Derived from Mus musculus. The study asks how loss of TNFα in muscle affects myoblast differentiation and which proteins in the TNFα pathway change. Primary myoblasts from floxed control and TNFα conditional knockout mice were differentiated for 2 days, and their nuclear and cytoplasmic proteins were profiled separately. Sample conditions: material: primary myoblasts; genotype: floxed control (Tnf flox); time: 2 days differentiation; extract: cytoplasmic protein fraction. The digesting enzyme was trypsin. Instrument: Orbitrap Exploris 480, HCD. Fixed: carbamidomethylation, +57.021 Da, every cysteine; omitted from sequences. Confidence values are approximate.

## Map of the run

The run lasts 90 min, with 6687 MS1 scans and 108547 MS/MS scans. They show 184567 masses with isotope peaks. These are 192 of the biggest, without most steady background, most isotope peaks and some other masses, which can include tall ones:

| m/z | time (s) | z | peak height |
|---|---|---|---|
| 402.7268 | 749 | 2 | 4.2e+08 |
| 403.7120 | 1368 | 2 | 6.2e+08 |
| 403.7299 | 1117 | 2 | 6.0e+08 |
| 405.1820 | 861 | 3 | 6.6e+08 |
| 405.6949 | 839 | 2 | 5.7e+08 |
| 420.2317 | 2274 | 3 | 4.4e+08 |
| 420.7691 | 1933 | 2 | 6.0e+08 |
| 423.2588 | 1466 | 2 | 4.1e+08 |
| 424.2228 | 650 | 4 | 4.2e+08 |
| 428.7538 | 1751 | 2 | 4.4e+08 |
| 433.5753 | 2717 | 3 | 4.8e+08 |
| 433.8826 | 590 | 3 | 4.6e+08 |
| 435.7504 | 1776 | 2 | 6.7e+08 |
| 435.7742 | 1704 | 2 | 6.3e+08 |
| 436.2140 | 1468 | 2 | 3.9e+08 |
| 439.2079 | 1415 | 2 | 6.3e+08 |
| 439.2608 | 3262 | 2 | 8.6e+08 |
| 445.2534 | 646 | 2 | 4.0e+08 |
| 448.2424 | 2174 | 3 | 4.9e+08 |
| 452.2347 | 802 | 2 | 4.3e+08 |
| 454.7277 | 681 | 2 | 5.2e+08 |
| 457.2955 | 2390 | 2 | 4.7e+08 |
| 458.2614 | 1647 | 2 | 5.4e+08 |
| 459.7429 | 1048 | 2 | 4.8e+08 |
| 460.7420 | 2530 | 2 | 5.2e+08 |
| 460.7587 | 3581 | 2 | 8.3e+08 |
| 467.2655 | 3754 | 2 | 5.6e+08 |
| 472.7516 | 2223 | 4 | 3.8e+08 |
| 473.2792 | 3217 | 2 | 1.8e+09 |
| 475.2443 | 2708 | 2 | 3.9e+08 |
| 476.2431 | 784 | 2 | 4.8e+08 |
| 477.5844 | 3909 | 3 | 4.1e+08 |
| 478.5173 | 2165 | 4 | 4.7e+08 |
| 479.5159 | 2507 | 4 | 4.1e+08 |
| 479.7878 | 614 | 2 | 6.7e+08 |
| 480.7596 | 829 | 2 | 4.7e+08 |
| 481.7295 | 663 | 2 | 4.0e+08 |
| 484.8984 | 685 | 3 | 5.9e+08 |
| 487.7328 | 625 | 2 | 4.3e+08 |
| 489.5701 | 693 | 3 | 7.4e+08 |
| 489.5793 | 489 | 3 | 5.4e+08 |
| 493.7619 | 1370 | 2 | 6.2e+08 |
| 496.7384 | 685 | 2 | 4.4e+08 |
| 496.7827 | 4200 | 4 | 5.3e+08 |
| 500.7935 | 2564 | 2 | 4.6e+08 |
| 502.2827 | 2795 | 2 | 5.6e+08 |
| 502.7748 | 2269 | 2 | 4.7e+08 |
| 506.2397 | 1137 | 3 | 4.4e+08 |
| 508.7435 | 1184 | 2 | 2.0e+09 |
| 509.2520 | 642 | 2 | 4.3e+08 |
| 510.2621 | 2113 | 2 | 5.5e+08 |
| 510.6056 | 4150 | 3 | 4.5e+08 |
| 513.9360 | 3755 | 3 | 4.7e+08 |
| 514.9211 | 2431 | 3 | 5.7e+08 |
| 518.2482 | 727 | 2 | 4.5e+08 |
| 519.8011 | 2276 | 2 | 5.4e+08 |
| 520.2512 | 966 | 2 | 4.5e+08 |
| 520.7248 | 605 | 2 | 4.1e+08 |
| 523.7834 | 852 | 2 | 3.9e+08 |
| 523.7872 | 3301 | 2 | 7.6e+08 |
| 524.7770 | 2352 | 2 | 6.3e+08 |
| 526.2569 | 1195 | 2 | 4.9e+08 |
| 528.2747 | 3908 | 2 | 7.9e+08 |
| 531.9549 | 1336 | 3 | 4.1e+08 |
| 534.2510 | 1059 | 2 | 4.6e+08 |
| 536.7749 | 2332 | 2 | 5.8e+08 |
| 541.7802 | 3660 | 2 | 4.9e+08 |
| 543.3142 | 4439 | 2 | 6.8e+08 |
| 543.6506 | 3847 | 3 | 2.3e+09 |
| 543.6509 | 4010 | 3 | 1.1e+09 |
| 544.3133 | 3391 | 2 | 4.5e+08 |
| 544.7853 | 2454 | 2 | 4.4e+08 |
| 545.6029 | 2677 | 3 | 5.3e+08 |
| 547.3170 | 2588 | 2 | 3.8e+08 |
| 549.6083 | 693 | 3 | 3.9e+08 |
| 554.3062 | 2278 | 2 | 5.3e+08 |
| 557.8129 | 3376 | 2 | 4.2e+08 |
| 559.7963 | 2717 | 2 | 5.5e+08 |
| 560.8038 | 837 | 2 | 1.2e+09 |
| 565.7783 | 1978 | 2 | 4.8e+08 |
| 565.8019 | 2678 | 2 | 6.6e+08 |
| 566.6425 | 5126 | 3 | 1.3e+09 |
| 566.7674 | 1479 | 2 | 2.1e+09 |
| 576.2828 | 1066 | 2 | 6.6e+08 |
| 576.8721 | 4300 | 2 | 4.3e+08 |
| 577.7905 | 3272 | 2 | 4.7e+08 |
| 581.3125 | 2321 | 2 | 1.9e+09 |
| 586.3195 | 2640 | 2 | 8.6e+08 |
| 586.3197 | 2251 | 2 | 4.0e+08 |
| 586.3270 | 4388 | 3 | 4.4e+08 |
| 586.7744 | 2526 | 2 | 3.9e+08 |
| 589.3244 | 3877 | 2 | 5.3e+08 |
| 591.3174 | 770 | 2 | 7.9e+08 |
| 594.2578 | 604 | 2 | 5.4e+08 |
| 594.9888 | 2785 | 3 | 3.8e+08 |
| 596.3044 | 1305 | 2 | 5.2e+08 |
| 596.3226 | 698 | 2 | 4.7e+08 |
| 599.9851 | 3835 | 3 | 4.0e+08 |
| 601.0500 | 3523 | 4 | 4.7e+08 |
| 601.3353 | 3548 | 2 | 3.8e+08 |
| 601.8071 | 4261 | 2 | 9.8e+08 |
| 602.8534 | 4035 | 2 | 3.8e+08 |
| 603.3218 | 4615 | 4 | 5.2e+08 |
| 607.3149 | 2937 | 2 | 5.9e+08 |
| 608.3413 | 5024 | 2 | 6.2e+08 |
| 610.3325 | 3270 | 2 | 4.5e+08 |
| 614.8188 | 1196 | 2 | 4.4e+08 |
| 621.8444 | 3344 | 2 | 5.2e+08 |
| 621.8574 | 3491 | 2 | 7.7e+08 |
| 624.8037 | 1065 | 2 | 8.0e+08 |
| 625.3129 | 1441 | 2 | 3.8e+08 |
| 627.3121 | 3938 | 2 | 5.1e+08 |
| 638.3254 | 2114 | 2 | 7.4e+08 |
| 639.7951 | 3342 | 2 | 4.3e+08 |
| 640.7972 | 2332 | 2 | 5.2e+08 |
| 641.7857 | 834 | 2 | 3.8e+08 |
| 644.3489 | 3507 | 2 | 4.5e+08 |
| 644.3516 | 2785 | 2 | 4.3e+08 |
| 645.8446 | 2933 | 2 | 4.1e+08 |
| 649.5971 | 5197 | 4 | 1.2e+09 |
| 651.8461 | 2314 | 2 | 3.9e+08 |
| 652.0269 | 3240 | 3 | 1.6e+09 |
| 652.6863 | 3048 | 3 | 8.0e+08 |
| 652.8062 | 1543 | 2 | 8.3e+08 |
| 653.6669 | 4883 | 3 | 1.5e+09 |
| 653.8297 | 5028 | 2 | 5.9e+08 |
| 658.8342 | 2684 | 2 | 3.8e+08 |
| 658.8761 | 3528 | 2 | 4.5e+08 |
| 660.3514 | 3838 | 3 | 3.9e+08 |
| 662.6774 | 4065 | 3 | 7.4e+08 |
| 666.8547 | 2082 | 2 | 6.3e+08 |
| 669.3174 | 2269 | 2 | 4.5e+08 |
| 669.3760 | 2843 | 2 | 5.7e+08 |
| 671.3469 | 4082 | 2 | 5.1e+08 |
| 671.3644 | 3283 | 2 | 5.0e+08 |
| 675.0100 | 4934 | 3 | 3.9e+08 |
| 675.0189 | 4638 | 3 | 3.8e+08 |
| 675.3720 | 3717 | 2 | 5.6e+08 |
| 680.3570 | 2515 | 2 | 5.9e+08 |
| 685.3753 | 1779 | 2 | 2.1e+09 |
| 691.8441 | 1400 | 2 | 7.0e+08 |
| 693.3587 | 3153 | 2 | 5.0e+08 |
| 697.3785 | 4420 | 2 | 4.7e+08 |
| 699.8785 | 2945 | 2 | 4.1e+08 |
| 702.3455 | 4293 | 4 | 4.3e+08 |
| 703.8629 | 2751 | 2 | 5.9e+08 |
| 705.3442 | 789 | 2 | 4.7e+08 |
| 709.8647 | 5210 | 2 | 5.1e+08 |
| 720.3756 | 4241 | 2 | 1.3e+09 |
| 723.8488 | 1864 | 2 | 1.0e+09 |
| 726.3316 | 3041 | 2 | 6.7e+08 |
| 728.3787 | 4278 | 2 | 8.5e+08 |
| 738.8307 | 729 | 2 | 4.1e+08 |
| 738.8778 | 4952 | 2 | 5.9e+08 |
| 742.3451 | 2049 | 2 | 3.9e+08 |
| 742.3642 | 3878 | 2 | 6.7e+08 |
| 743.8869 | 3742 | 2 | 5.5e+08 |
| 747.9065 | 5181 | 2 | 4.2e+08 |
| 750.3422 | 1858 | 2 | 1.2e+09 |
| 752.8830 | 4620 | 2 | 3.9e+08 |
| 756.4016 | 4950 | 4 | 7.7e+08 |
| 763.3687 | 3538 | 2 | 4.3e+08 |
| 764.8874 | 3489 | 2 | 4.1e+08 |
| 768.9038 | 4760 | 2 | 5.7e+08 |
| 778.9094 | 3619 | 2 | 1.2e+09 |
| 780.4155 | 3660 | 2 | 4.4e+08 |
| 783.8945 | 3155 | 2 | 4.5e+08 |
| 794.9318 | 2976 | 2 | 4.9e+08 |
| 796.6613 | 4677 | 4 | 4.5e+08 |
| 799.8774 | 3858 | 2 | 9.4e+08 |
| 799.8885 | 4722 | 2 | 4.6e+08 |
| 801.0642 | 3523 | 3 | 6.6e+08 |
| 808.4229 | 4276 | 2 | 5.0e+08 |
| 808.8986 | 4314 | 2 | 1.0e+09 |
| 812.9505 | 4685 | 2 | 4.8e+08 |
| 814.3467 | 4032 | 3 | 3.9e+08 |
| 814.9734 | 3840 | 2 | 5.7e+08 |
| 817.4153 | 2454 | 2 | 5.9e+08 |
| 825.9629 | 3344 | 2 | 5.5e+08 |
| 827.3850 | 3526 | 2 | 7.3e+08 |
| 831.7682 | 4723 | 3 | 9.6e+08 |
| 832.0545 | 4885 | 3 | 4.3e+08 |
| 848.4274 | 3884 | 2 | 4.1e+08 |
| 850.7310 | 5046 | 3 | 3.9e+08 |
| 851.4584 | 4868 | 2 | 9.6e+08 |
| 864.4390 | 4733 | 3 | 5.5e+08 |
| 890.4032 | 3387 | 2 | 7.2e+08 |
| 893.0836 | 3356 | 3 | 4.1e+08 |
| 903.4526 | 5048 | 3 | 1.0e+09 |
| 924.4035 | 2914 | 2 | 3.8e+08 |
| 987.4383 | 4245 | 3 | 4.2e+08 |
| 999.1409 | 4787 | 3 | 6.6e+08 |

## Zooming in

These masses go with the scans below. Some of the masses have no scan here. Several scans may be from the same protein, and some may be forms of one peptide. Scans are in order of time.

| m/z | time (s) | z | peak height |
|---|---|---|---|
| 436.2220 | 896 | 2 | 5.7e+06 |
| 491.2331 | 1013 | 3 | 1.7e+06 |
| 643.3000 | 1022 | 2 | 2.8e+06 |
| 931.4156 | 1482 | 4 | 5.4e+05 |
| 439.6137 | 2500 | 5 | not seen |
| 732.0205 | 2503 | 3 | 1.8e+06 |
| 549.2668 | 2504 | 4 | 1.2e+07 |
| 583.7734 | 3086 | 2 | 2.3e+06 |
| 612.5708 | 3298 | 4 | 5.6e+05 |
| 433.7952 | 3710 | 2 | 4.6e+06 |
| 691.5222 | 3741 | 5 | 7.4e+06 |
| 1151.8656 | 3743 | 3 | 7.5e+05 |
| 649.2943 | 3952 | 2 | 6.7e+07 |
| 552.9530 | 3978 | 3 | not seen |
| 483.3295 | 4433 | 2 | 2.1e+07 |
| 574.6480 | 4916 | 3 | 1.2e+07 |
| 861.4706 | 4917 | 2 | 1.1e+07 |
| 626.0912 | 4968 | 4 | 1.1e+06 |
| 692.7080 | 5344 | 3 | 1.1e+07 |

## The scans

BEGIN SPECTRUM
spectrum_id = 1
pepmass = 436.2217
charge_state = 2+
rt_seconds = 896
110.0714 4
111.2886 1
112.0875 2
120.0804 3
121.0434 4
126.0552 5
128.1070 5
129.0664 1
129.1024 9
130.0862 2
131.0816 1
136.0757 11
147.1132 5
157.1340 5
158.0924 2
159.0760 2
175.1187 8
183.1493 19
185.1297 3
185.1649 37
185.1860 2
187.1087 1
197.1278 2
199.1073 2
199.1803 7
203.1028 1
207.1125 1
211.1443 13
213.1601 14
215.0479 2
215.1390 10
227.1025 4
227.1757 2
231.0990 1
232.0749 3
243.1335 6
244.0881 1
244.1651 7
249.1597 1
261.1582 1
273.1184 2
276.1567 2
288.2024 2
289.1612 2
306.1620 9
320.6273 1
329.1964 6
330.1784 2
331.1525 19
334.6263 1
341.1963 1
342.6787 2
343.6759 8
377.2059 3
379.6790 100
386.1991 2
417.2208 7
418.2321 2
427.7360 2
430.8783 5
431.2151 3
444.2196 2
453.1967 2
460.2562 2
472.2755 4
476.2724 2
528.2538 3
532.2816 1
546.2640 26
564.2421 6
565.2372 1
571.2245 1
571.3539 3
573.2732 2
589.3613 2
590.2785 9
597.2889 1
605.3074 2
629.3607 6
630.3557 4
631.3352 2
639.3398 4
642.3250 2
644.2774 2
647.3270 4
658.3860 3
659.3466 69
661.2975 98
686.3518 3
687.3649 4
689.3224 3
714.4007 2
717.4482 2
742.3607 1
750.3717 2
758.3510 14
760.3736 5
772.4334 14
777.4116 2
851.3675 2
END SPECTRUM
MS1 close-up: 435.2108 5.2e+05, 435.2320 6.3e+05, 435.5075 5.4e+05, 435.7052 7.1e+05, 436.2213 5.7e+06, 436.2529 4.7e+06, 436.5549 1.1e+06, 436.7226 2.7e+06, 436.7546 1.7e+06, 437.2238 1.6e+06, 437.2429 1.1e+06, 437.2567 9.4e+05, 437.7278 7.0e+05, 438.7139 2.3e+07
Fragment annotation: 175.1187 [y1] | 306.1620 [y2] | 564.2421 [y4] | 661.2975 [y5] | 331.1525 [y5 2+] | 758.3510 [y6] | 379.6790 [y6 2+] | 211.1443 [b2] | 158.0924 [y1-NH3] | 644.2774 [y5-NH3] | 183.1493 [a2] | 199.1073 [internal-PE-CO] | 227.1025 [internal-PE] | 453.1967 [internal-PPEE] | 112.0875 [imm R-NH3]
Likeliest peptide: IPPEEMR
ID confidence: highly likely, 95%

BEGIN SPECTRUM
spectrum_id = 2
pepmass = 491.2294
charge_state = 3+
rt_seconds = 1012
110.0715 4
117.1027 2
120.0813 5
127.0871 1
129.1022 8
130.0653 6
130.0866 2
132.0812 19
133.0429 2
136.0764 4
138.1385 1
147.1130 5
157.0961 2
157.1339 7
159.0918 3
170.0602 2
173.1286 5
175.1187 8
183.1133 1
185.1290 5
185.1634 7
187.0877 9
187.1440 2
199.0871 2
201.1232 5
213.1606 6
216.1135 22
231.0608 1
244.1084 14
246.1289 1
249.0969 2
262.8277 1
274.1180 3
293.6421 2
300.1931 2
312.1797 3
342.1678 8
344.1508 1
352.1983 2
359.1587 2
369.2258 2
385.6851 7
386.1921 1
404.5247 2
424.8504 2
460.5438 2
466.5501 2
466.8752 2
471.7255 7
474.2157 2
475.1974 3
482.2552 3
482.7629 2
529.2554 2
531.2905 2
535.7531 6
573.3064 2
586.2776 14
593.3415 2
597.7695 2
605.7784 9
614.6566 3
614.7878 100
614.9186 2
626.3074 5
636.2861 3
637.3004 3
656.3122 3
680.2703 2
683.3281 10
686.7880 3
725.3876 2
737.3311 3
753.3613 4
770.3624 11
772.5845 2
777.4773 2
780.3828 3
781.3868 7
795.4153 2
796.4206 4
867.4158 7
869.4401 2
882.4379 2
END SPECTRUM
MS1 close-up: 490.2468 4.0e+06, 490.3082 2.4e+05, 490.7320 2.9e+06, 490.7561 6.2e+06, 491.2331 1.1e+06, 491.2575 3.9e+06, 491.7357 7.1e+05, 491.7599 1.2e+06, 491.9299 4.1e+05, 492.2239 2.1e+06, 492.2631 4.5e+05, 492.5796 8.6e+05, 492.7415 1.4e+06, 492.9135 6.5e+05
Fragment annotation: 175.1187 [y1] | 369.2258 [y3] | 529.2554 [y4] | 626.3074 [y5] | 471.7255 [y7 2+] | 535.7531 [y8 2+] | 586.2776 [y9 2+] | 614.7878 [y10 2+] | 244.1084 [b2] | 352.1983 [y3-NH3] | 605.7784 [y10-H2O 2+] | 216.1135 [a2] | 133.0429 [imm C(cam)] | 159.0918 [imm W]
Likeliest peptide: GWGTQCRPCPPR
ID confidence: almost certain, 99%

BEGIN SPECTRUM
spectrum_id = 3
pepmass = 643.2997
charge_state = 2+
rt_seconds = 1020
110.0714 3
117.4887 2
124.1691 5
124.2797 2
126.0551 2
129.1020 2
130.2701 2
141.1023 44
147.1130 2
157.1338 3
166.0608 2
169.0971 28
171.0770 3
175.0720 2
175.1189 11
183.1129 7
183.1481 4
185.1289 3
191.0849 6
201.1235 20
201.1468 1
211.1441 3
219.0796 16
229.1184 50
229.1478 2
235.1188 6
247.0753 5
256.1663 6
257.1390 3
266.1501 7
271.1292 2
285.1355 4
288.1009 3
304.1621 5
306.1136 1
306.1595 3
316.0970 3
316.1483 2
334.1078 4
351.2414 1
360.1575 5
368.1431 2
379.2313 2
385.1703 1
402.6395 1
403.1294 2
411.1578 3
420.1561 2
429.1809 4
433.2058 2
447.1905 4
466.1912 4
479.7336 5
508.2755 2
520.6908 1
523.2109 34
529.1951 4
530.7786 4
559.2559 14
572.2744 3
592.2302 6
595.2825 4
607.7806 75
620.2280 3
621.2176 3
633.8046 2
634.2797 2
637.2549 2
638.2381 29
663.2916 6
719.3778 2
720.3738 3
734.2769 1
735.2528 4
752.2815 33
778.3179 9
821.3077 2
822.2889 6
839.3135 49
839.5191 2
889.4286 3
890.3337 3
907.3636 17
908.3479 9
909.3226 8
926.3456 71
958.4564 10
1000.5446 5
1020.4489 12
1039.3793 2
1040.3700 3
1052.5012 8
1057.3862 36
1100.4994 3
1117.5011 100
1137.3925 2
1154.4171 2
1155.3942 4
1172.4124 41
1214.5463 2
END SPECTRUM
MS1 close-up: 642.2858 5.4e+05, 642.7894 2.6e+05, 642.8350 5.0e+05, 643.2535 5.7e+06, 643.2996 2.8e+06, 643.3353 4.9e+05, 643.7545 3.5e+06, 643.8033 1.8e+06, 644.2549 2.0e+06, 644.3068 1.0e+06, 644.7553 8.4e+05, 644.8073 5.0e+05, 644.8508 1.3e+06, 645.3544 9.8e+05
Fragment annotation: 175.1189 [y1] | 304.1621 [y2] | 433.2058 [y3] | 663.2916 [y5] | 778.3179 [y6] | 907.3636 [y7] | 1020.4489 [y8] | 1117.5011 [y9] | 559.2559 [y9 2+] | 1214.5463 [y10] | 607.7806 [y10 2+] | 169.0971 [b2] | 266.1501 [b3] | 379.2313 [b4] | 508.2755 [b5] | 890.3337 [y7-NH3] | 141.1023 [a2] | 351.2414 [a4]
Likeliest peptide: APPLEDTEEER
ID confidence: almost certain, 99%

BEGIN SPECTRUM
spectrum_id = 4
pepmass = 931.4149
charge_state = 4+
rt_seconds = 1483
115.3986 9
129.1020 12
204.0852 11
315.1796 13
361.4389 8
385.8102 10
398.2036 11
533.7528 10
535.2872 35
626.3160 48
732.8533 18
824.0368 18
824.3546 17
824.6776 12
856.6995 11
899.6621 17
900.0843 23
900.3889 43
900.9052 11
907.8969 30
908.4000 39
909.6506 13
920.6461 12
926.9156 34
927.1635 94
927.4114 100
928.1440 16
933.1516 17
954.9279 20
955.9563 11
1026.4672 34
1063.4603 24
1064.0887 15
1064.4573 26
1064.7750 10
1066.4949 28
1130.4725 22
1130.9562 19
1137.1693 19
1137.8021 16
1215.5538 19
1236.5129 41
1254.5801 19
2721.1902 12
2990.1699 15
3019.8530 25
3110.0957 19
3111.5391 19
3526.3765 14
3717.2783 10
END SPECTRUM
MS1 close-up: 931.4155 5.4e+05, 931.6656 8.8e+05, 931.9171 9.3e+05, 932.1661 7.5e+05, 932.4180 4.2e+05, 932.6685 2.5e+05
Fragment annotation: 535.2872 [y5] | 1066.4949 [y9] | 533.7528 [y9 2+] | 626.3160 [y11 2+] | 954.9279 [y17 2+] | 315.1796 [b3] | 1026.4672 [b9] | 1254.5801 [b11] | 907.8969 [b15 2+] | 1130.4725 [b19 2+] | 1236.5129 [b21 2+] | 824.6776 [b21 3+] | 1063.4603 [b27 3+] | 129.1020 [y1-H2O] | 926.9156 [prec-H2O 4+] | 927.1635 [prec-NH3 4+] | 398.2036 [internal-PDGK] | 908.4000 [b15 2+ 13C] | 927.4114 [prec-NH3 4+ 13C]
Likeliest peptide: ASRPPICEDIDECRDPSTCPDGKCENKPGSFK
ID confidence: highly likely, 90%

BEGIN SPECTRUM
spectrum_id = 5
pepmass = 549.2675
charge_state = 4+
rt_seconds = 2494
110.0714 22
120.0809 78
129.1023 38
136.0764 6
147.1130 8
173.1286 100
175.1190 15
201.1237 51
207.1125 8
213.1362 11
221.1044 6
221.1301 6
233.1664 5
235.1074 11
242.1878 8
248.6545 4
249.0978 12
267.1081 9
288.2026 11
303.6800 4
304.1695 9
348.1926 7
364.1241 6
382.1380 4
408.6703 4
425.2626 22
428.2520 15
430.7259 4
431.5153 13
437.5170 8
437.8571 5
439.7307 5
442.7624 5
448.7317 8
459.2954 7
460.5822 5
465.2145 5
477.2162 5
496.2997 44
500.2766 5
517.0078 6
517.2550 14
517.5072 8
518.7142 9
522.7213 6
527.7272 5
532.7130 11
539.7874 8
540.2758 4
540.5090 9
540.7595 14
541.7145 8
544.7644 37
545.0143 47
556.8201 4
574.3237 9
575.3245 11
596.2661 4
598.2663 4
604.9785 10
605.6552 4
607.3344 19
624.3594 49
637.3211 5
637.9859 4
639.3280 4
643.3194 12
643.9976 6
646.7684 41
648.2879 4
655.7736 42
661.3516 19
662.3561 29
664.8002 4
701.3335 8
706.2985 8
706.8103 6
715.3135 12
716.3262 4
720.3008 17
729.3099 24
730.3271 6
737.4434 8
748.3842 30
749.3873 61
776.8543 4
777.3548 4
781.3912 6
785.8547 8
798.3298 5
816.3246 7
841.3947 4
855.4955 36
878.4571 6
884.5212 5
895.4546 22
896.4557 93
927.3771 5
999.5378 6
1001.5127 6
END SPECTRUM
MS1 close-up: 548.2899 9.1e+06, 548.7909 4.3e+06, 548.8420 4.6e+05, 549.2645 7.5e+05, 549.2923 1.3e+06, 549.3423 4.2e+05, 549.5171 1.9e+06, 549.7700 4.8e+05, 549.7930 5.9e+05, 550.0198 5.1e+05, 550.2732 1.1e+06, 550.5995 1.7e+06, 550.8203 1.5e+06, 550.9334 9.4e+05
Fragment annotation: 175.1190 [y1] | 288.2026 [y2] | 425.2626 [y3] | 213.1362 [y3 2+] | 496.2997 [y4] | 248.6545 [y4 2+] | 624.3594 [y5] | 737.4434 [y6] | 884.5212 [y7] | 442.7624 [y7 2+] | 999.5378 [y8] | 500.2766 [y8 2+] | 556.8201 [y9 2+] | 604.9785 [y14 3+] | 643.3194 [y15 3+] | 517.0078 [y16 4+] | 267.1081 [b2] | 382.1380 [b3] | 816.3246 [b6] | 408.6703 [b6 2+] | 541.7145 [b8 2+] | 598.2663 [b9 2+] | 655.7736 [b10 2+] | 437.5170 [b10 3+] | 729.3099 [b11 2+] | 785.8547 [b12 2+] | 607.3344 [y5-NH3] | 304.1695 [y5-NH3 2+] | 249.0978 [b2-H2O] | 364.1241 [b3-H2O] | 798.3298 [b6-H2O] | 927.3771 [b7-H2O] | 532.7130 [b8-H2O 2+] | 646.7684 [b10-H2O 2+] | 720.3008 [b11-H2O 2+] | 776.8543 [b12-H2O 2+] | 544.7644 [prec-H2O 4+] | 545.0143 [prec-NH3 4+] | 110.0714 [imm H] | 120.0809 [imm F] | 136.0764 [imm Y] | 517.2550 [y16 4+ 13C] | 517.5072 [y16 4+ 13C2] | 777.3548 [b12-H2O 2+ 13C]
Likeliest peptide: EHDYRDEHLDFIQAHLR
ID confidence: almost certain, 99%

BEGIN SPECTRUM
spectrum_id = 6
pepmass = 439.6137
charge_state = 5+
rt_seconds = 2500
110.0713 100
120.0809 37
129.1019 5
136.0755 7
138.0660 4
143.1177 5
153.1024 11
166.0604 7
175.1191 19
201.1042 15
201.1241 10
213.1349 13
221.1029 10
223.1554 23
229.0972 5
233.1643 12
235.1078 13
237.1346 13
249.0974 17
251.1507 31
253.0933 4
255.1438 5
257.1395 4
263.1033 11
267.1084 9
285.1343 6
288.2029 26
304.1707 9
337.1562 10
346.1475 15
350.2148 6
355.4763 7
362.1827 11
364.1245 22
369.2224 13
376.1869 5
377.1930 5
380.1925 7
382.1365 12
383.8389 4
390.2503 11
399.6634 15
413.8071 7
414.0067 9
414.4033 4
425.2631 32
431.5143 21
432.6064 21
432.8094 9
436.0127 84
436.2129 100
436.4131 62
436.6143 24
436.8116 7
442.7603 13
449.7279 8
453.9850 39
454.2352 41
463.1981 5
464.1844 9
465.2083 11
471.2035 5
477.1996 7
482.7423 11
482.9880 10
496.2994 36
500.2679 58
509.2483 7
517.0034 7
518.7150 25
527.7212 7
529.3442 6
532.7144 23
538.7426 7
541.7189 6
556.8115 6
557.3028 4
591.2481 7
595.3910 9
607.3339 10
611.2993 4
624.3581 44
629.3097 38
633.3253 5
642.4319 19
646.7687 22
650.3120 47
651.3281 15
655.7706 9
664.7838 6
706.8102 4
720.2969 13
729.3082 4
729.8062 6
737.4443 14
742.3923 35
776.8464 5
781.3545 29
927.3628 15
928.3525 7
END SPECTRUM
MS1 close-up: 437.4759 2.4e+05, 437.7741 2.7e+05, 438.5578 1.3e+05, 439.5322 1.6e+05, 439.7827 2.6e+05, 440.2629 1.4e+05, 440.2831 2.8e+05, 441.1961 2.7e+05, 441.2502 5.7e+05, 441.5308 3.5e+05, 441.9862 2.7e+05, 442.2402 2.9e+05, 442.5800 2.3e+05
Same neutral mass as scan 5, at another charge and at about the same time. Recurring here: scan 5's y3, y3 2+, y4, y5, y6, y7 2+, y8 2+ and y9 2+.
Fragment annotation: 175.1191 [y1] | 288.2029 [y2] | 425.2631 [y3] | 213.1349 [y3 2+] | 496.2994 [y4] | 624.3581 [y5] | 737.4443 [y6] | 369.2224 [y6 2+] | 442.7603 [y7 2+] | 500.2679 [y8 2+] | 556.8115 [y9 2+] | 413.8071 [y16 5+] | 267.1084 [b2] | 382.1365 [b3] | 541.7189 [b8 2+] | 655.7706 [b10 2+] | 729.3082 [b11 2+] | 607.3339 [y5-NH3] | 304.1707 [y5-NH3 2+] | 249.0974 [b2-H2O] | 364.1245 [b3-H2O] | 399.6634 [b6-H2O 2+] | 927.3628 [b7-H2O] | 928.3525 [b7-NH3] | 464.1844 [b7-H2O 2+] | 532.7144 [b8-H2O 2+] | 646.7687 [b10-H2O 2+] | 720.2969 [b11-H2O 2+] | 776.8464 [b12-H2O 2+] | 436.0127 [prec-H2O 5+] | 436.2129 [prec-NH3 5+] | 223.1554 [internal-HL-CO] | 235.1078 [internal-DF-CO] | 251.1507 [internal-HL] | 253.0933 [internal-HD] | 263.1033 [internal-DF] | 362.1827 [internal-EHL-H2O] | 376.1869 [internal-LDF] | 380.1925 [internal-EHL] | 110.0713 [imm H] | 120.0809 [imm F] | 136.0755 [imm Y] | 414.0067 [y16 5+ 13C] | 436.4131 [prec-NH3 5+ 13C] | 436.6143 [prec-NH3 5+ 13C2] | 436.8116 [prec-NH3 5+ 13C3] | 729.8062 [b11 2+ 13C]
Likeliest peptide: EHDYRDEHLDFIQAHLR
ID confidence: almost certain, 99%

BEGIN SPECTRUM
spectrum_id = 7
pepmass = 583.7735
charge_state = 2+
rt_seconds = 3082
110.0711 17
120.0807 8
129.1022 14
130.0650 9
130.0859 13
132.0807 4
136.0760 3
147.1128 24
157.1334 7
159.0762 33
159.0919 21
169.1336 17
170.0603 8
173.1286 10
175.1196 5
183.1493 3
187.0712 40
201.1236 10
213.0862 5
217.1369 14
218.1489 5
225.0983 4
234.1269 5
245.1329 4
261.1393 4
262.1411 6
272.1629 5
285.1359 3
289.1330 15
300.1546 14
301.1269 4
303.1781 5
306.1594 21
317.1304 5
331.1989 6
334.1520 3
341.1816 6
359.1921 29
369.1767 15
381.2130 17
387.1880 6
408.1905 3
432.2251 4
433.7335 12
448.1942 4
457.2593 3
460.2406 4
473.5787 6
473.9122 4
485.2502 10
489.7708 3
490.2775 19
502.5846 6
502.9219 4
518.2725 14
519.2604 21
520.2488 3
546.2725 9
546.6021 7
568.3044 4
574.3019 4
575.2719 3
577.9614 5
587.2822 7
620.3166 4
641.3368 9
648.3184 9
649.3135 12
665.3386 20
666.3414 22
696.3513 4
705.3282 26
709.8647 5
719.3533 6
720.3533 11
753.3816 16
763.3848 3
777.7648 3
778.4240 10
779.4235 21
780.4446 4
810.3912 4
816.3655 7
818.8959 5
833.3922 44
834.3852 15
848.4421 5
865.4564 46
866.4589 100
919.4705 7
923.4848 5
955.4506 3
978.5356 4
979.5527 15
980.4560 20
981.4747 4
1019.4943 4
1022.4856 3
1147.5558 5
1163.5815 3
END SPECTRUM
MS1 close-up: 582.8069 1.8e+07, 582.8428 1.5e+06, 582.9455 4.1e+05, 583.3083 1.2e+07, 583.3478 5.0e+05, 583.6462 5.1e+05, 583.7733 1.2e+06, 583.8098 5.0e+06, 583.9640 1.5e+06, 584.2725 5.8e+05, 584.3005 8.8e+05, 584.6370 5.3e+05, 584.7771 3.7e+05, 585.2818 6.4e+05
Fragment annotation: 175.1196 [y1] | 303.1781 [y2] | 432.2251 [y3] | 519.2604 [y4] | 705.3282 [y5] | 833.3922 [y6] | 980.4560 [y7] | 334.1520 [b2] | 816.3655 [y6-NH3] | 408.1905 [y6-H2O 2+] | 306.1594 [a2] | 120.0807 [imm F] | 159.0919 [imm W]
Likeliest peptide: WFQWSEQR
ID confidence: almost certain, 99%

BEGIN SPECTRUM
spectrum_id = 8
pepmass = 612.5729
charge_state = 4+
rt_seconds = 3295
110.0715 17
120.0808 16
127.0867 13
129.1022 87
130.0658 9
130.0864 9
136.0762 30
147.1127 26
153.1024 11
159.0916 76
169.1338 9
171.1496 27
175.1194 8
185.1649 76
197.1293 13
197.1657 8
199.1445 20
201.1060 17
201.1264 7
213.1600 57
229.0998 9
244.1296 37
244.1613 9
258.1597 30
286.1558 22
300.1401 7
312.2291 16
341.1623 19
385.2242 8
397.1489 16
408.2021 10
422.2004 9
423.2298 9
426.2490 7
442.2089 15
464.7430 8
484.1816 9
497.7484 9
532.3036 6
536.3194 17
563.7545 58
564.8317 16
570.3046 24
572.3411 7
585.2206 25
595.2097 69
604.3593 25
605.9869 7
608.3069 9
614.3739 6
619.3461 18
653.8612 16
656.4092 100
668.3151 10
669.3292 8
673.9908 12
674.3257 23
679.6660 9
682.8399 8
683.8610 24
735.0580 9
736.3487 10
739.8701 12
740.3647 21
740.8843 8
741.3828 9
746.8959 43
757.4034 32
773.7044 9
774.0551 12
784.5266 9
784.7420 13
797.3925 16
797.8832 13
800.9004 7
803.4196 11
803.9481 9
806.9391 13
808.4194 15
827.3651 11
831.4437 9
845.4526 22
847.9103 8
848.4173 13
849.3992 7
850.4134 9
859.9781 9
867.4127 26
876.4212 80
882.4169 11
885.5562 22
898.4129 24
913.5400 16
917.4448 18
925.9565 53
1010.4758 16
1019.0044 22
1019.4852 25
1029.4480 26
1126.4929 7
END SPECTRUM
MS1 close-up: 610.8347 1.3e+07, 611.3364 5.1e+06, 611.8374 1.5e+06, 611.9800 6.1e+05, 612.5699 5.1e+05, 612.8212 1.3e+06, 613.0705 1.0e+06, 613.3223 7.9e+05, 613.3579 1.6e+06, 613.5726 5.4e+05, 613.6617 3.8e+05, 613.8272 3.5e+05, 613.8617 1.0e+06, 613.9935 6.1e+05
Fragment annotation: 147.1127 [y1] | 740.3647 [y14 2+] | 797.3925 [y15 2+] | 847.9103 [y16 2+] | 876.4212 [y17 2+] | 925.9565 [y18 2+] | 1019.0044 [y19 2+] | 679.6660 [y19 3+] | 213.1600 [b2] | 312.2291 [b3] | 129.1022 [y1-H2O] | 130.0864 [y1-NH3] | 867.4127 [y17-H2O 2+] | 917.4448 [y18-NH3 2+] | 1010.4758 [y19-NH3 2+] | 185.1649 [a2] | 385.2242 [internal-VVW] | 110.0715 [imm H] | 159.0916 [imm W] | 848.4173 [y16 2+ 13C]
Likeliest peptide: IVVVWVGTNN(+0.98)HSHTAEQVTGGIK
ID confidence: about even, 45%
Other candidates: IVVVWVGTN(+0.98)NHSHTAEQVTGGIK [less likely, 30%]; IVVVWVGTNNHSHTAEQ(+0.98)VTGGIK [less likely, 5%]

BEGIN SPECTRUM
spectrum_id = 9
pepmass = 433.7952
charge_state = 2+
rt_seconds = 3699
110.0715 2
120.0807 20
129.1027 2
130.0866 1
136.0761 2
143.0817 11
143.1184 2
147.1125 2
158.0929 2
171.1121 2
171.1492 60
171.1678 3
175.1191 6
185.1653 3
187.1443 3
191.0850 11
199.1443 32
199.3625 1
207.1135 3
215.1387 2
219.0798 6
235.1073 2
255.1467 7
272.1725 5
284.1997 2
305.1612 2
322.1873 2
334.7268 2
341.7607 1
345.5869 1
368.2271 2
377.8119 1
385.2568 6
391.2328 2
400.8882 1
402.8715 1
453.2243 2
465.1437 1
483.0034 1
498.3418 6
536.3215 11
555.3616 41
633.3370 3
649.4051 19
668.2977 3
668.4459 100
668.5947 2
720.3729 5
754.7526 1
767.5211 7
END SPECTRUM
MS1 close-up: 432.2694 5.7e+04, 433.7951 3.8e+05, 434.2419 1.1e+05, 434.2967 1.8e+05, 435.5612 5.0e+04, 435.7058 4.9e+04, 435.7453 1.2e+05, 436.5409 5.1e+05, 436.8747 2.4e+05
Fragment annotation: 175.1191 [y1] | 272.1725 [y2] | 385.2568 [y3] | 498.3418 [y4] | 555.3616 [y5] | 668.4459 [y6] | 334.7268 [y6 2+] | 767.5211 [y7] | 199.1443 [b2] | 158.0929 [y1-NH3] | 255.1467 [y2-NH3] | 368.2271 [y3-NH3] | 171.1492 [a2] | 143.1184 [internal-LG-CO] | 171.1121 [internal-LG] | 284.1997 [internal-LGL]
Likeliest peptide: VVLGLLPR
ID confidence: almost certain, 99%

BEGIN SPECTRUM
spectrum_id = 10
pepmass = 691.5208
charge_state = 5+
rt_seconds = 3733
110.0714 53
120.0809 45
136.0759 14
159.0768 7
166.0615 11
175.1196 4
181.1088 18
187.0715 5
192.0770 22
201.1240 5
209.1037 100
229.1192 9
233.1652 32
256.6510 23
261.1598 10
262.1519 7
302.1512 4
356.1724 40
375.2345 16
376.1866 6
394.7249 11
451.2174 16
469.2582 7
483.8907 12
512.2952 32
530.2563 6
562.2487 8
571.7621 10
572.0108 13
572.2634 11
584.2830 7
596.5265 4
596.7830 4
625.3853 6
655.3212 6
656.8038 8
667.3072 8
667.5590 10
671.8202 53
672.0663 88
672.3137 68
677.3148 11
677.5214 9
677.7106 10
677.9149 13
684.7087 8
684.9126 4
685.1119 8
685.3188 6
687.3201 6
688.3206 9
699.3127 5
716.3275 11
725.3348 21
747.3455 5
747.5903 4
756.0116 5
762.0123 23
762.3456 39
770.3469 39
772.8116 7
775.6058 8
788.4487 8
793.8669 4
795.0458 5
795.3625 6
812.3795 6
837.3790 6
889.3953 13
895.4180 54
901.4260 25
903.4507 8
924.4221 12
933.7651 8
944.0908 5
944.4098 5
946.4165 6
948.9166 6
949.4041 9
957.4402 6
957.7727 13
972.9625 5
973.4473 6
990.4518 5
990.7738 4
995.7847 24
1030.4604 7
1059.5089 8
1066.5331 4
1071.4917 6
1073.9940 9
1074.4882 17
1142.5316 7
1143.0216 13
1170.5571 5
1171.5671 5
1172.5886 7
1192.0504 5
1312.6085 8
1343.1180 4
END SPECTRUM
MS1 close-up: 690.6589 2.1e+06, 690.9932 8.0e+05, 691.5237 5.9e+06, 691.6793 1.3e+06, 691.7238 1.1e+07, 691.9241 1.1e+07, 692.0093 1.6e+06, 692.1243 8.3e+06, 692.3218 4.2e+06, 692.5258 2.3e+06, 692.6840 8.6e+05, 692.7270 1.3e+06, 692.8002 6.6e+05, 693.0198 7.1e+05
Fragment annotation: 175.1196 [y1] | 262.1519 [y2] | 375.2345 [y3] | 512.2952 [y4] | 256.6510 [y4 2+] | 625.3853 [y5] | 788.4487 [y6] | 394.7249 [y6 2+] | 1066.5331 [y8] | 1312.6085 [y10] | 656.8038 [y10 2+] | 725.3348 [y11 2+] | 483.8907 [y11 3+] | 793.8669 [y12 2+] | 837.3790 [y13 2+] | 972.9625 [y16 2+] | 1030.4604 [y17 2+] | 687.3201 [y17 3+] | 1073.9940 [y18 2+] | 716.3275 [y18 3+] | 762.0123 [y19 3+] | 1192.0504 [y20 2+] | 795.0458 [y20 3+] | 895.4180 [y23 3+] | 933.7651 [y24 3+] | 957.4402 [y25 3+] | 995.7847 [y26 3+] | 677.3148 [y29 5+] | 209.1037 [b2] | 356.1724 [b3] | 469.2582 [b4] | 584.2830 [b5] | 655.3212 [b6] | 770.3469 [b7] | 924.4221 [b9] | 1071.4917 [b10] | 1170.5571 [b11] | 889.3953 [b24 3+] | 181.1088 [a2] | 159.0768 [internal-GT] | 187.0715 [internal-DA] | 201.1240 [internal-IS] | 229.1192 [internal-LD] | 233.1652 [internal-FL-CO] | 261.1598 [internal-FL] | 302.1512 [internal-PGF] | 376.1866 [internal-FLD] | 110.0714 [imm H] | 120.0809 [imm F] | 136.0759 [imm Y] | 677.5214 [y29 5+ 13C] | 762.3456 [y19 3+ 13C] | 957.7727 [y25 3+ 13C] | 1074.4882 [y18 2+ 13C] | 1171.5671 [b11 13C]
Likeliest peptide: AHFLDADPGFVHSDGTISHHDMYDYLHLSR
ID confidence: almost certain, 99%

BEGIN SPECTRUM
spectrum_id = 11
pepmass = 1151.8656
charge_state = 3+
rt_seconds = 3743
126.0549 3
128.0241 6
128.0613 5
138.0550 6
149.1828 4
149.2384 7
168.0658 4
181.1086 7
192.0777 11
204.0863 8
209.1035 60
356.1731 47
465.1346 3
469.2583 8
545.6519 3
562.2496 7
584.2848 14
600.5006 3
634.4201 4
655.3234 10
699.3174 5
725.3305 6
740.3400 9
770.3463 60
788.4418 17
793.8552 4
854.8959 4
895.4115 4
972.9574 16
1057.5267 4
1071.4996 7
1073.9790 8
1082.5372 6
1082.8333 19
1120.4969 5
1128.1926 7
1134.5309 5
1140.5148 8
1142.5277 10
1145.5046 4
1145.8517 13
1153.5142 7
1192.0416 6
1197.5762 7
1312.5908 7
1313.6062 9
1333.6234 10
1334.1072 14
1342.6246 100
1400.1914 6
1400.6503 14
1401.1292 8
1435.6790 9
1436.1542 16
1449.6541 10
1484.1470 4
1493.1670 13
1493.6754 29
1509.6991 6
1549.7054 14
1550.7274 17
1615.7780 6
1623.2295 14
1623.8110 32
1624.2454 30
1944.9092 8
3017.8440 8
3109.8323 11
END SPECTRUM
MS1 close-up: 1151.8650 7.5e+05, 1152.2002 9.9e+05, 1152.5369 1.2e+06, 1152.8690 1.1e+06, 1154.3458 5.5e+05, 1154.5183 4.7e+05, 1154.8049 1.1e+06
The same neutral mass as scan 10, at another charge and at about the same time. Shared peaks include scan 10's b10, y6, y10, y11 2+, y12 2+, y16 2+, y18 2+ and y20 2+.
Fragment annotation: 788.4418 [y6] | 1197.5762 [y9] | 1312.5908 [y10] | 1449.6541 [y11] | 725.3305 [y11 2+] | 793.8552 [y12 2+] | 1944.9092 [y16] | 972.9574 [y16 2+] | 1073.9790 [y18 2+] | 1142.5277 [y19 2+] | 1192.0416 [y20 2+] | 1342.6246 [y23 2+] | 1435.6790 [y25 2+] | 1493.1670 [y26 2+] | 1549.7054 [y27 2+] | 1623.2295 [y28 2+] | 1128.1926 [y29 3+] | 209.1035 [b2] | 356.1731 [b3] | 469.2583 [b4] | 584.2848 [b5] | 655.3234 [b6] | 770.3463 [b7] | 1071.4996 [b10] | 1509.6991 [b14] | 1333.6234 [y23-H2O 2+] | 1334.1072 [y23-NH3 2+] | 1484.1470 [y26-H2O 2+] | 181.1086 [a2] | 1145.8517 [prec-H2O 3+] | 1493.6754 [y26 2+ 13C]
Likeliest peptide: AHFLDADPGFVHSDGTISHHDMYDYLHLSR
ID confidence: almost certain, 99%

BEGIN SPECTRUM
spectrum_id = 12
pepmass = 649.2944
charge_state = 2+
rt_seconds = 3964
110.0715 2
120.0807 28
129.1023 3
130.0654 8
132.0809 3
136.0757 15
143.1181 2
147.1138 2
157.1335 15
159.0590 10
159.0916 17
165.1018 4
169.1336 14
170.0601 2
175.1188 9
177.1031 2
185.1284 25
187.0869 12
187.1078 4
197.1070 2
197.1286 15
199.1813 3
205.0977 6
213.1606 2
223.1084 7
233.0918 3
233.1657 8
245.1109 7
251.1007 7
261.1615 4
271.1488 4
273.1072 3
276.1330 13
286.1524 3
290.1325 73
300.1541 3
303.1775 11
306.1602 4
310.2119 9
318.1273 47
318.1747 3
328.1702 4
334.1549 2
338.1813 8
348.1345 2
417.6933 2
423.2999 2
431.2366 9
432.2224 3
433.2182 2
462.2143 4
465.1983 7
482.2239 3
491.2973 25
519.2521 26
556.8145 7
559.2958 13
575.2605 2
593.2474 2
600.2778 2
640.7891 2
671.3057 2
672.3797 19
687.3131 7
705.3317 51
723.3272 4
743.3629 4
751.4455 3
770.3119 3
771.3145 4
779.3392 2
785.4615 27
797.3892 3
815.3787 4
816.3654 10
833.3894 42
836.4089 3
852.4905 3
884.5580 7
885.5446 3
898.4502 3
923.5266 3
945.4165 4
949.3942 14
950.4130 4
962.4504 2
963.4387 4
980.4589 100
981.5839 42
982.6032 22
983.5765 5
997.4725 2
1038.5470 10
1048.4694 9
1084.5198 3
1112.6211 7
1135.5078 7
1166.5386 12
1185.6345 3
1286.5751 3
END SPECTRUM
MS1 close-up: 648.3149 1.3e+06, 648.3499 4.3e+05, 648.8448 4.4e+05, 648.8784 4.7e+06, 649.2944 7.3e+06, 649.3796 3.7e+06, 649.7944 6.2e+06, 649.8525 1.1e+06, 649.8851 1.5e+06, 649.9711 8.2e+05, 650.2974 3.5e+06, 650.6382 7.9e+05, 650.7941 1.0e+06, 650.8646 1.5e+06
Compared with scan 7, the neutral mass is about 131.04 Da heavier. Shared peaks include that scan's y1, y2, y3, y4, y5, y6 and y7. Shifted by that mass: scan 7's b2 to 465.1983 (b3 here).
Fragment annotation: 175.1188 [y1] | 303.1775 [y2] | 432.2224 [y3] | 519.2521 [y4] | 705.3317 [y5] | 833.3894 [y6] | 980.4589 [y7] | 1166.5386 [y8] | 318.1273 [b2] | 465.1983 [b3] | 779.3392 [b5] | 286.1524 [y2-NH3] | 815.3787 [y6-H2O] | 816.3654 [y6-NH3] | 962.4504 [y7-H2O] | 963.4387 [y7-NH3] | 482.2239 [y7-NH3 2+] | 575.2605 [y8-NH3 2+] | 290.1325 [a2] | 276.1330 [internal-FQ] | 306.1602 [internal-WF-CO] | 334.1549 [internal-WF] | 462.2143 [internal-WFQ] | 120.0807 [imm F] | 159.0916 [imm W]
Likeliest peptide: MWFQWSEQR
ID confidence: almost certain, 99%
Likely co-fragmented peptide: ALMPVLLQGQAR/2 at m/z 648.88, with 185.1284 [b2] | 431.2366 [y4] | 559.2958 [y5] | 672.3797 [y6] | 785.4615 [y7] | 981.5839 [y9] | 1112.6211 [y10]

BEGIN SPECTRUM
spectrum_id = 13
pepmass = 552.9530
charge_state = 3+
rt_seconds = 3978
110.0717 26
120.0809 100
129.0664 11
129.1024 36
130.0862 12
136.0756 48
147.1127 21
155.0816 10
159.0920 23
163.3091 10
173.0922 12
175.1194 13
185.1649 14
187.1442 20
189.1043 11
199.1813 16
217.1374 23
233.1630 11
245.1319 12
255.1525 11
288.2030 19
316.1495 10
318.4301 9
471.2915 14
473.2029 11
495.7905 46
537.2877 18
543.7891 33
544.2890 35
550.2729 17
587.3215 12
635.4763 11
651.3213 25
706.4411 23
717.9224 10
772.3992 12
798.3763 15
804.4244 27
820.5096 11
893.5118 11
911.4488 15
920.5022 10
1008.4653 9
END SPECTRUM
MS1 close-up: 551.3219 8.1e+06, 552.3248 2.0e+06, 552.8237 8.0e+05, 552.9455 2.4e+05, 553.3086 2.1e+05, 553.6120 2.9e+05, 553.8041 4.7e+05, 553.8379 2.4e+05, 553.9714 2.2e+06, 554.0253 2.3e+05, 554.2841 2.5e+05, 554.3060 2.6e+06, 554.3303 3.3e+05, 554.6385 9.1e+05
Fragment annotation: nothing assigned
Likeliest peptide: no peptide assigned

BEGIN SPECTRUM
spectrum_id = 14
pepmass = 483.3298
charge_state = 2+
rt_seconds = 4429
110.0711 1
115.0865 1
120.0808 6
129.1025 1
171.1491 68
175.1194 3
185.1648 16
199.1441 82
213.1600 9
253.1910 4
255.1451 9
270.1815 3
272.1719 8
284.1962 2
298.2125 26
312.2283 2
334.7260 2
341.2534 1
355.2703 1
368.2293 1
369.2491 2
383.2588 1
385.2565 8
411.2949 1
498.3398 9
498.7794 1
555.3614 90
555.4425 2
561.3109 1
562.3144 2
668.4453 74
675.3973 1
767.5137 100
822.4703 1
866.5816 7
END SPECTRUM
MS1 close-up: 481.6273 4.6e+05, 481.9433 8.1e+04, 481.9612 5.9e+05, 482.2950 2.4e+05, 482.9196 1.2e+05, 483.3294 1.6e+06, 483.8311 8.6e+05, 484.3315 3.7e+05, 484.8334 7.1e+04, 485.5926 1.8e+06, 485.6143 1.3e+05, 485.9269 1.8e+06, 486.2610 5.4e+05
Compared with scan 9, this peptide measures about 99.07 Da heavier. Recurring here: that scan's y1, y2, y3, y4, y5, y6, y6 2+ and y7.
Fragment annotation: 175.1194 [y1] | 272.1719 [y2] | 385.2565 [y3] | 498.3398 [y4] | 555.3614 [y5] | 668.4453 [y6] | 334.7260 [y6 2+] | 767.5137 [y7] | 866.5816 [y8] | 199.1441 [b2] | 298.2125 [b3] | 411.2949 [b4] | 255.1451 [y2-NH3] | 368.2293 [y3-NH3] | 171.1491 [a2] | 185.1648 [internal-VL-CO] | 213.1600 [internal-VL] | 270.1815 [internal-VLG] | 284.1962 [internal-LGL] | 312.2283 [internal-VVL] | 369.2491 [internal-VVLG]
Likeliest peptide: VVVLGLLPR
ID confidence: almost certain, 99%

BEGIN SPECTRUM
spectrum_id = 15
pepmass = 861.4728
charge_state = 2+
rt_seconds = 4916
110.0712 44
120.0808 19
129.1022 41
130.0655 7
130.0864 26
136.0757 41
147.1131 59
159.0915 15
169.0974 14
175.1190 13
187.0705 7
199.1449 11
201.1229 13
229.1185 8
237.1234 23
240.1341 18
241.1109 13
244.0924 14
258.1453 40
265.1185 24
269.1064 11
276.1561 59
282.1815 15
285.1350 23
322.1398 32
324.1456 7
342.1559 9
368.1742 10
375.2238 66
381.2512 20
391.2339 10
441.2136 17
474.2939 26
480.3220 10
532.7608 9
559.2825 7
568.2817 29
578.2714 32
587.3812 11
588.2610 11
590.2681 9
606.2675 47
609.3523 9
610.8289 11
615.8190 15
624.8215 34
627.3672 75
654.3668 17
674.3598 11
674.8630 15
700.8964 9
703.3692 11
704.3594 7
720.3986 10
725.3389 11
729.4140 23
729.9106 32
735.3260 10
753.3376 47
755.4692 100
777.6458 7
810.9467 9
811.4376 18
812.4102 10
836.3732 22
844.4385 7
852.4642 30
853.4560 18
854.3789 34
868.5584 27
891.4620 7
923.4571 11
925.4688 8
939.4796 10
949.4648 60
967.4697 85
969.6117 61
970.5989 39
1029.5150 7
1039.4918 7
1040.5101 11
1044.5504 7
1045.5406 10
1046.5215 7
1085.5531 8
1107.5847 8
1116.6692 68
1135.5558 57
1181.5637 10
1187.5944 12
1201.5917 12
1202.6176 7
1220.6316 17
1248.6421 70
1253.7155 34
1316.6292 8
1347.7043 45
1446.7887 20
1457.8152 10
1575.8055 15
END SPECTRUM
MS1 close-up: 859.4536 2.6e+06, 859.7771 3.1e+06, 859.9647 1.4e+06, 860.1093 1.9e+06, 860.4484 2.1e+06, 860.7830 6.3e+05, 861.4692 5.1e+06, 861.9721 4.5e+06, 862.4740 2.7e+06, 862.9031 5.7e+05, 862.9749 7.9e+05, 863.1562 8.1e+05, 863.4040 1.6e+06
Fragment annotation: 147.1131 [y1] | 276.1561 [y2] | 375.2238 [y3] | 474.2939 [y4] | 587.3812 [y5] | 755.4692 [y7] | 868.5584 [y8] | 969.6117 [y9] | 1116.6692 [y10] | 1253.7155 [y11] | 627.3672 [y11 2+] | 700.8964 [y12 2+] | 1457.8152 [y13] | 729.4140 [y13 2+] | 810.9467 [y14 2+] | 265.1185 [b2] | 322.1398 [b3] | 606.2675 [b5] | 753.3376 [b6] | 854.3789 [b7] | 967.4697 [b8] | 532.7608 [b9 2+] | 1135.5558 [b10] | 568.2817 [b10 2+] | 1248.6421 [b11] | 624.8215 [b11 2+] | 1347.7043 [b12] | 674.3598 [b12 2+] | 1446.7887 [b13] | 1575.8055 [b14] | 129.1022 [y1-H2O] | 130.0864 [y1-NH3] | 258.1453 [y2-H2O] | 720.3986 [y13-H2O 2+] | 588.2610 [b5-H2O] | 735.3260 [b6-H2O] | 836.3732 [b7-H2O] | 949.4648 [b8-H2O] | 1046.5215 [b9-H2O] | 559.2825 [b10-H2O 2+] | 615.8190 [b11-H2O 2+] | 237.1234 [a2] | 578.2714 [a5] | 725.3389 [a6] | 939.4796 [a8] | 852.4642 [prec-H2O 2+] | 169.0974 [internal-PA] | 199.1449 [internal-VV] | 201.1229 [internal-VE-CO] | 229.1185 [internal-VE] | 282.1815 [internal-IPA] | 285.1350 [internal-FH] | 342.1559 [internal-GFH] | 381.2512 [internal-PALV] | 480.3220 [internal-PALVV] | 110.0712 [imm H] | 120.0808 [imm F] | 136.0757 [imm Y] | 674.8630 [b12 2+ 13C] | 729.9106 [y13 2+ 13C]
Likeliest peptide: TYGFHFTIPALVVEK
ID confidence: highly likely, 90%

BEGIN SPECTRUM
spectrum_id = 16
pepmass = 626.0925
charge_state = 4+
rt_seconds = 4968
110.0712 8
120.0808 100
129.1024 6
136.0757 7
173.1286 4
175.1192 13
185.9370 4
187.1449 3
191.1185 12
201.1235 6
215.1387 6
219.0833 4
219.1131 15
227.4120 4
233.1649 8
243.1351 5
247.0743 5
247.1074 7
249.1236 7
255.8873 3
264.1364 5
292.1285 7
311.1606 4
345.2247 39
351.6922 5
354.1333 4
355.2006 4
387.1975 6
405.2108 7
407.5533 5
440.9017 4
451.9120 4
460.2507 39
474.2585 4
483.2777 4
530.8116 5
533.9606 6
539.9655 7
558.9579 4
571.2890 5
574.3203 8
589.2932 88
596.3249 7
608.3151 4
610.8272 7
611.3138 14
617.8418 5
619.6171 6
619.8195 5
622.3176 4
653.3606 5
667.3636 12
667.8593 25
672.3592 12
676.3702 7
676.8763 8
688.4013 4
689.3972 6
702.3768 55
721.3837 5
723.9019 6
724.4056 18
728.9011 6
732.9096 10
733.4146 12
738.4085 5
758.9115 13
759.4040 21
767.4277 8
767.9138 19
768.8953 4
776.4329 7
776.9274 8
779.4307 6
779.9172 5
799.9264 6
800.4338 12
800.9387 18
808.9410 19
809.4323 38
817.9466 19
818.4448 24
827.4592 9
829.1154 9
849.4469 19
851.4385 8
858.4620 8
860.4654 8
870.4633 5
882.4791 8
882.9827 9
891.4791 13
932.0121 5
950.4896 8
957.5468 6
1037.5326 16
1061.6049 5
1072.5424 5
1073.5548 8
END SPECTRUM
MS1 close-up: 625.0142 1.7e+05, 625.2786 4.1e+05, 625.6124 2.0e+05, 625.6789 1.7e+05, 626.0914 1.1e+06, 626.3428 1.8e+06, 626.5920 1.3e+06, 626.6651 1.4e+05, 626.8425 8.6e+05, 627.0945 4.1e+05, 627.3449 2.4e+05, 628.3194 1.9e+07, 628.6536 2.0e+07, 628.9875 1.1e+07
Fragment annotation: 175.1192 [y1] | 345.2247 [y3] | 460.2507 [y4] | 589.2932 [y5] | 702.3768 [y6] | 351.6922 [y6 2+] | 849.4469 [y7] | 950.4896 [y8] | 1037.5326 [y9] | 882.4791 [y15 2+] | 932.0121 [y16 2+] | 667.3636 [y17 3+] | 292.1285 [b2] | 405.2108 [b3] | 809.4323 [b7] | 619.8195 [b10 2+] | 676.3702 [b11 2+] | 732.9096 [b12 2+] | 776.4329 [b13 2+] | 571.2890 [y5-H2O] | 387.1975 [b3-H2O] | 311.1606 [b5-H2O 2+] | 474.2585 [b8-H2O 2+] | 530.8116 [b9-H2O 2+] | 610.8272 [b10-H2O 2+] | 611.3138 [b10-NH3 2+] | 667.8593 [b11-NH3 2+] | 723.9019 [b12-H2O 2+] | 724.4056 [b12-NH3 2+] | 767.4277 [b13-H2O 2+] | 767.9138 [b13-NH3 2+] | 817.9466 [b14-H2O 2+] | 818.4448 [b14-NH3 2+] | 891.4791 [b15-H2O 2+] | 264.1364 [a2] | 173.1286 [internal-IS-CO] | 201.1235 [internal-IS] | 215.1387 [internal-LE-CO] | 243.1351 [internal-LE] | 249.1236 [internal-TF] | 110.0712 [imm H] | 120.0808 [imm F] | 136.0757 [imm Y] | 676.8763 [b11 2+ 13C] | 733.4146 [b12 2+ 13C] | 776.9274 [b13 2+ 13C] | 882.9827 [y15 2+ 13C]
Likeliest peptide: QYLPHVARLCLISTFLEDGIR
ID confidence: almost certain, 99%

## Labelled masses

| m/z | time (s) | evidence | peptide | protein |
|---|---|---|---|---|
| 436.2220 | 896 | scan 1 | IPPEEMR | Dync1li2 (or a close relative) |
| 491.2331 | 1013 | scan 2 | GWGTQCRPCPPR | Ltbp3 |
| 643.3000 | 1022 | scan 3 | APPLEDTEEER | Ltbp3 |
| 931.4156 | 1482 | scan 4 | ASRPPICEDIDECRDPSTCPDGKCENKPGSFK | Ltbp3 |
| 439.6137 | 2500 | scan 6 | EHDYRDEHLDFIQAHLR | Dync1li2 |
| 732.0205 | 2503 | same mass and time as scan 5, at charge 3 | EHDYRDEHLDFIQAHLR | Dync1li2 |
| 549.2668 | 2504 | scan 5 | EHDYRDEHLDFIQAHLR | Dync1li2 |
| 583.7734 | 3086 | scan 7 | WFQWSEQR | Surf4 |
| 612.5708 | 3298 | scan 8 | IVVVWVGTNN(+0.98)HSHTAEQVTGGIK (only a guess) | Pafah1b3, if the peptide is right |
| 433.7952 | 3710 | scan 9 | VVLGLLPR | Pafah1b3 |
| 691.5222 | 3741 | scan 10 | AHFLDADPGFVHSDGTISHHDMYDYLHLSR | Pafah1b3 |
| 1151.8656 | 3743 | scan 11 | AHFLDADPGFVHSDGTISHHDMYDYLHLSR | Pafah1b3 |
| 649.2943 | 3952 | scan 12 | MWFQWSEQR | Surf4 |
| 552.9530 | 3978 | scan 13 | unknown | - |
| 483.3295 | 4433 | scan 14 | VVVLGLLPR | Pafah1b3 |
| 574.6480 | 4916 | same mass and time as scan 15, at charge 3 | TYGFHFTIPALVVEK | Dync1li2 |
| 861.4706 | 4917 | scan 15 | TYGFHFTIPALVVEK | Dync1li2 |
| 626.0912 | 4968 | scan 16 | QYLPHVARLCLISTFLEDGIR | Surf4 |
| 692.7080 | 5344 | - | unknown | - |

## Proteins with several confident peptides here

- Scans 1, 5, 6 and 15: 3 peptides of Cytoplasmic dynein 1 light intermediate chain 2 (Dync1li2, Q6PDL0). These scans cover residues 165-171, 243-259 and 291-305 of its 492 residues. 1 of the peptides could also come from a close relative.
- Scans 2, 3 and 4: 3 peptides of Latent-transforming growth factor beta-binding protein 3 (Ltbp3, Q61810). These scans cover residues 497-507, 692-723 and 1119-1130 of its 1253 residues.
- Scans 7, 12 and 16: 3 peptides of Surfeit locus protein 4 (Surf4, Q64310). These scans cover residues 23-52 of its 269 residues.
- Scans 9, 10, 11 and 14: 3 peptides of Platelet-activating factor acetylhydrolase IB subunit alpha1 (Pafah1b3, Q61205). These scans cover residues 134-142 and 170-199 of its 232 residues. Scan 8 may belong here too.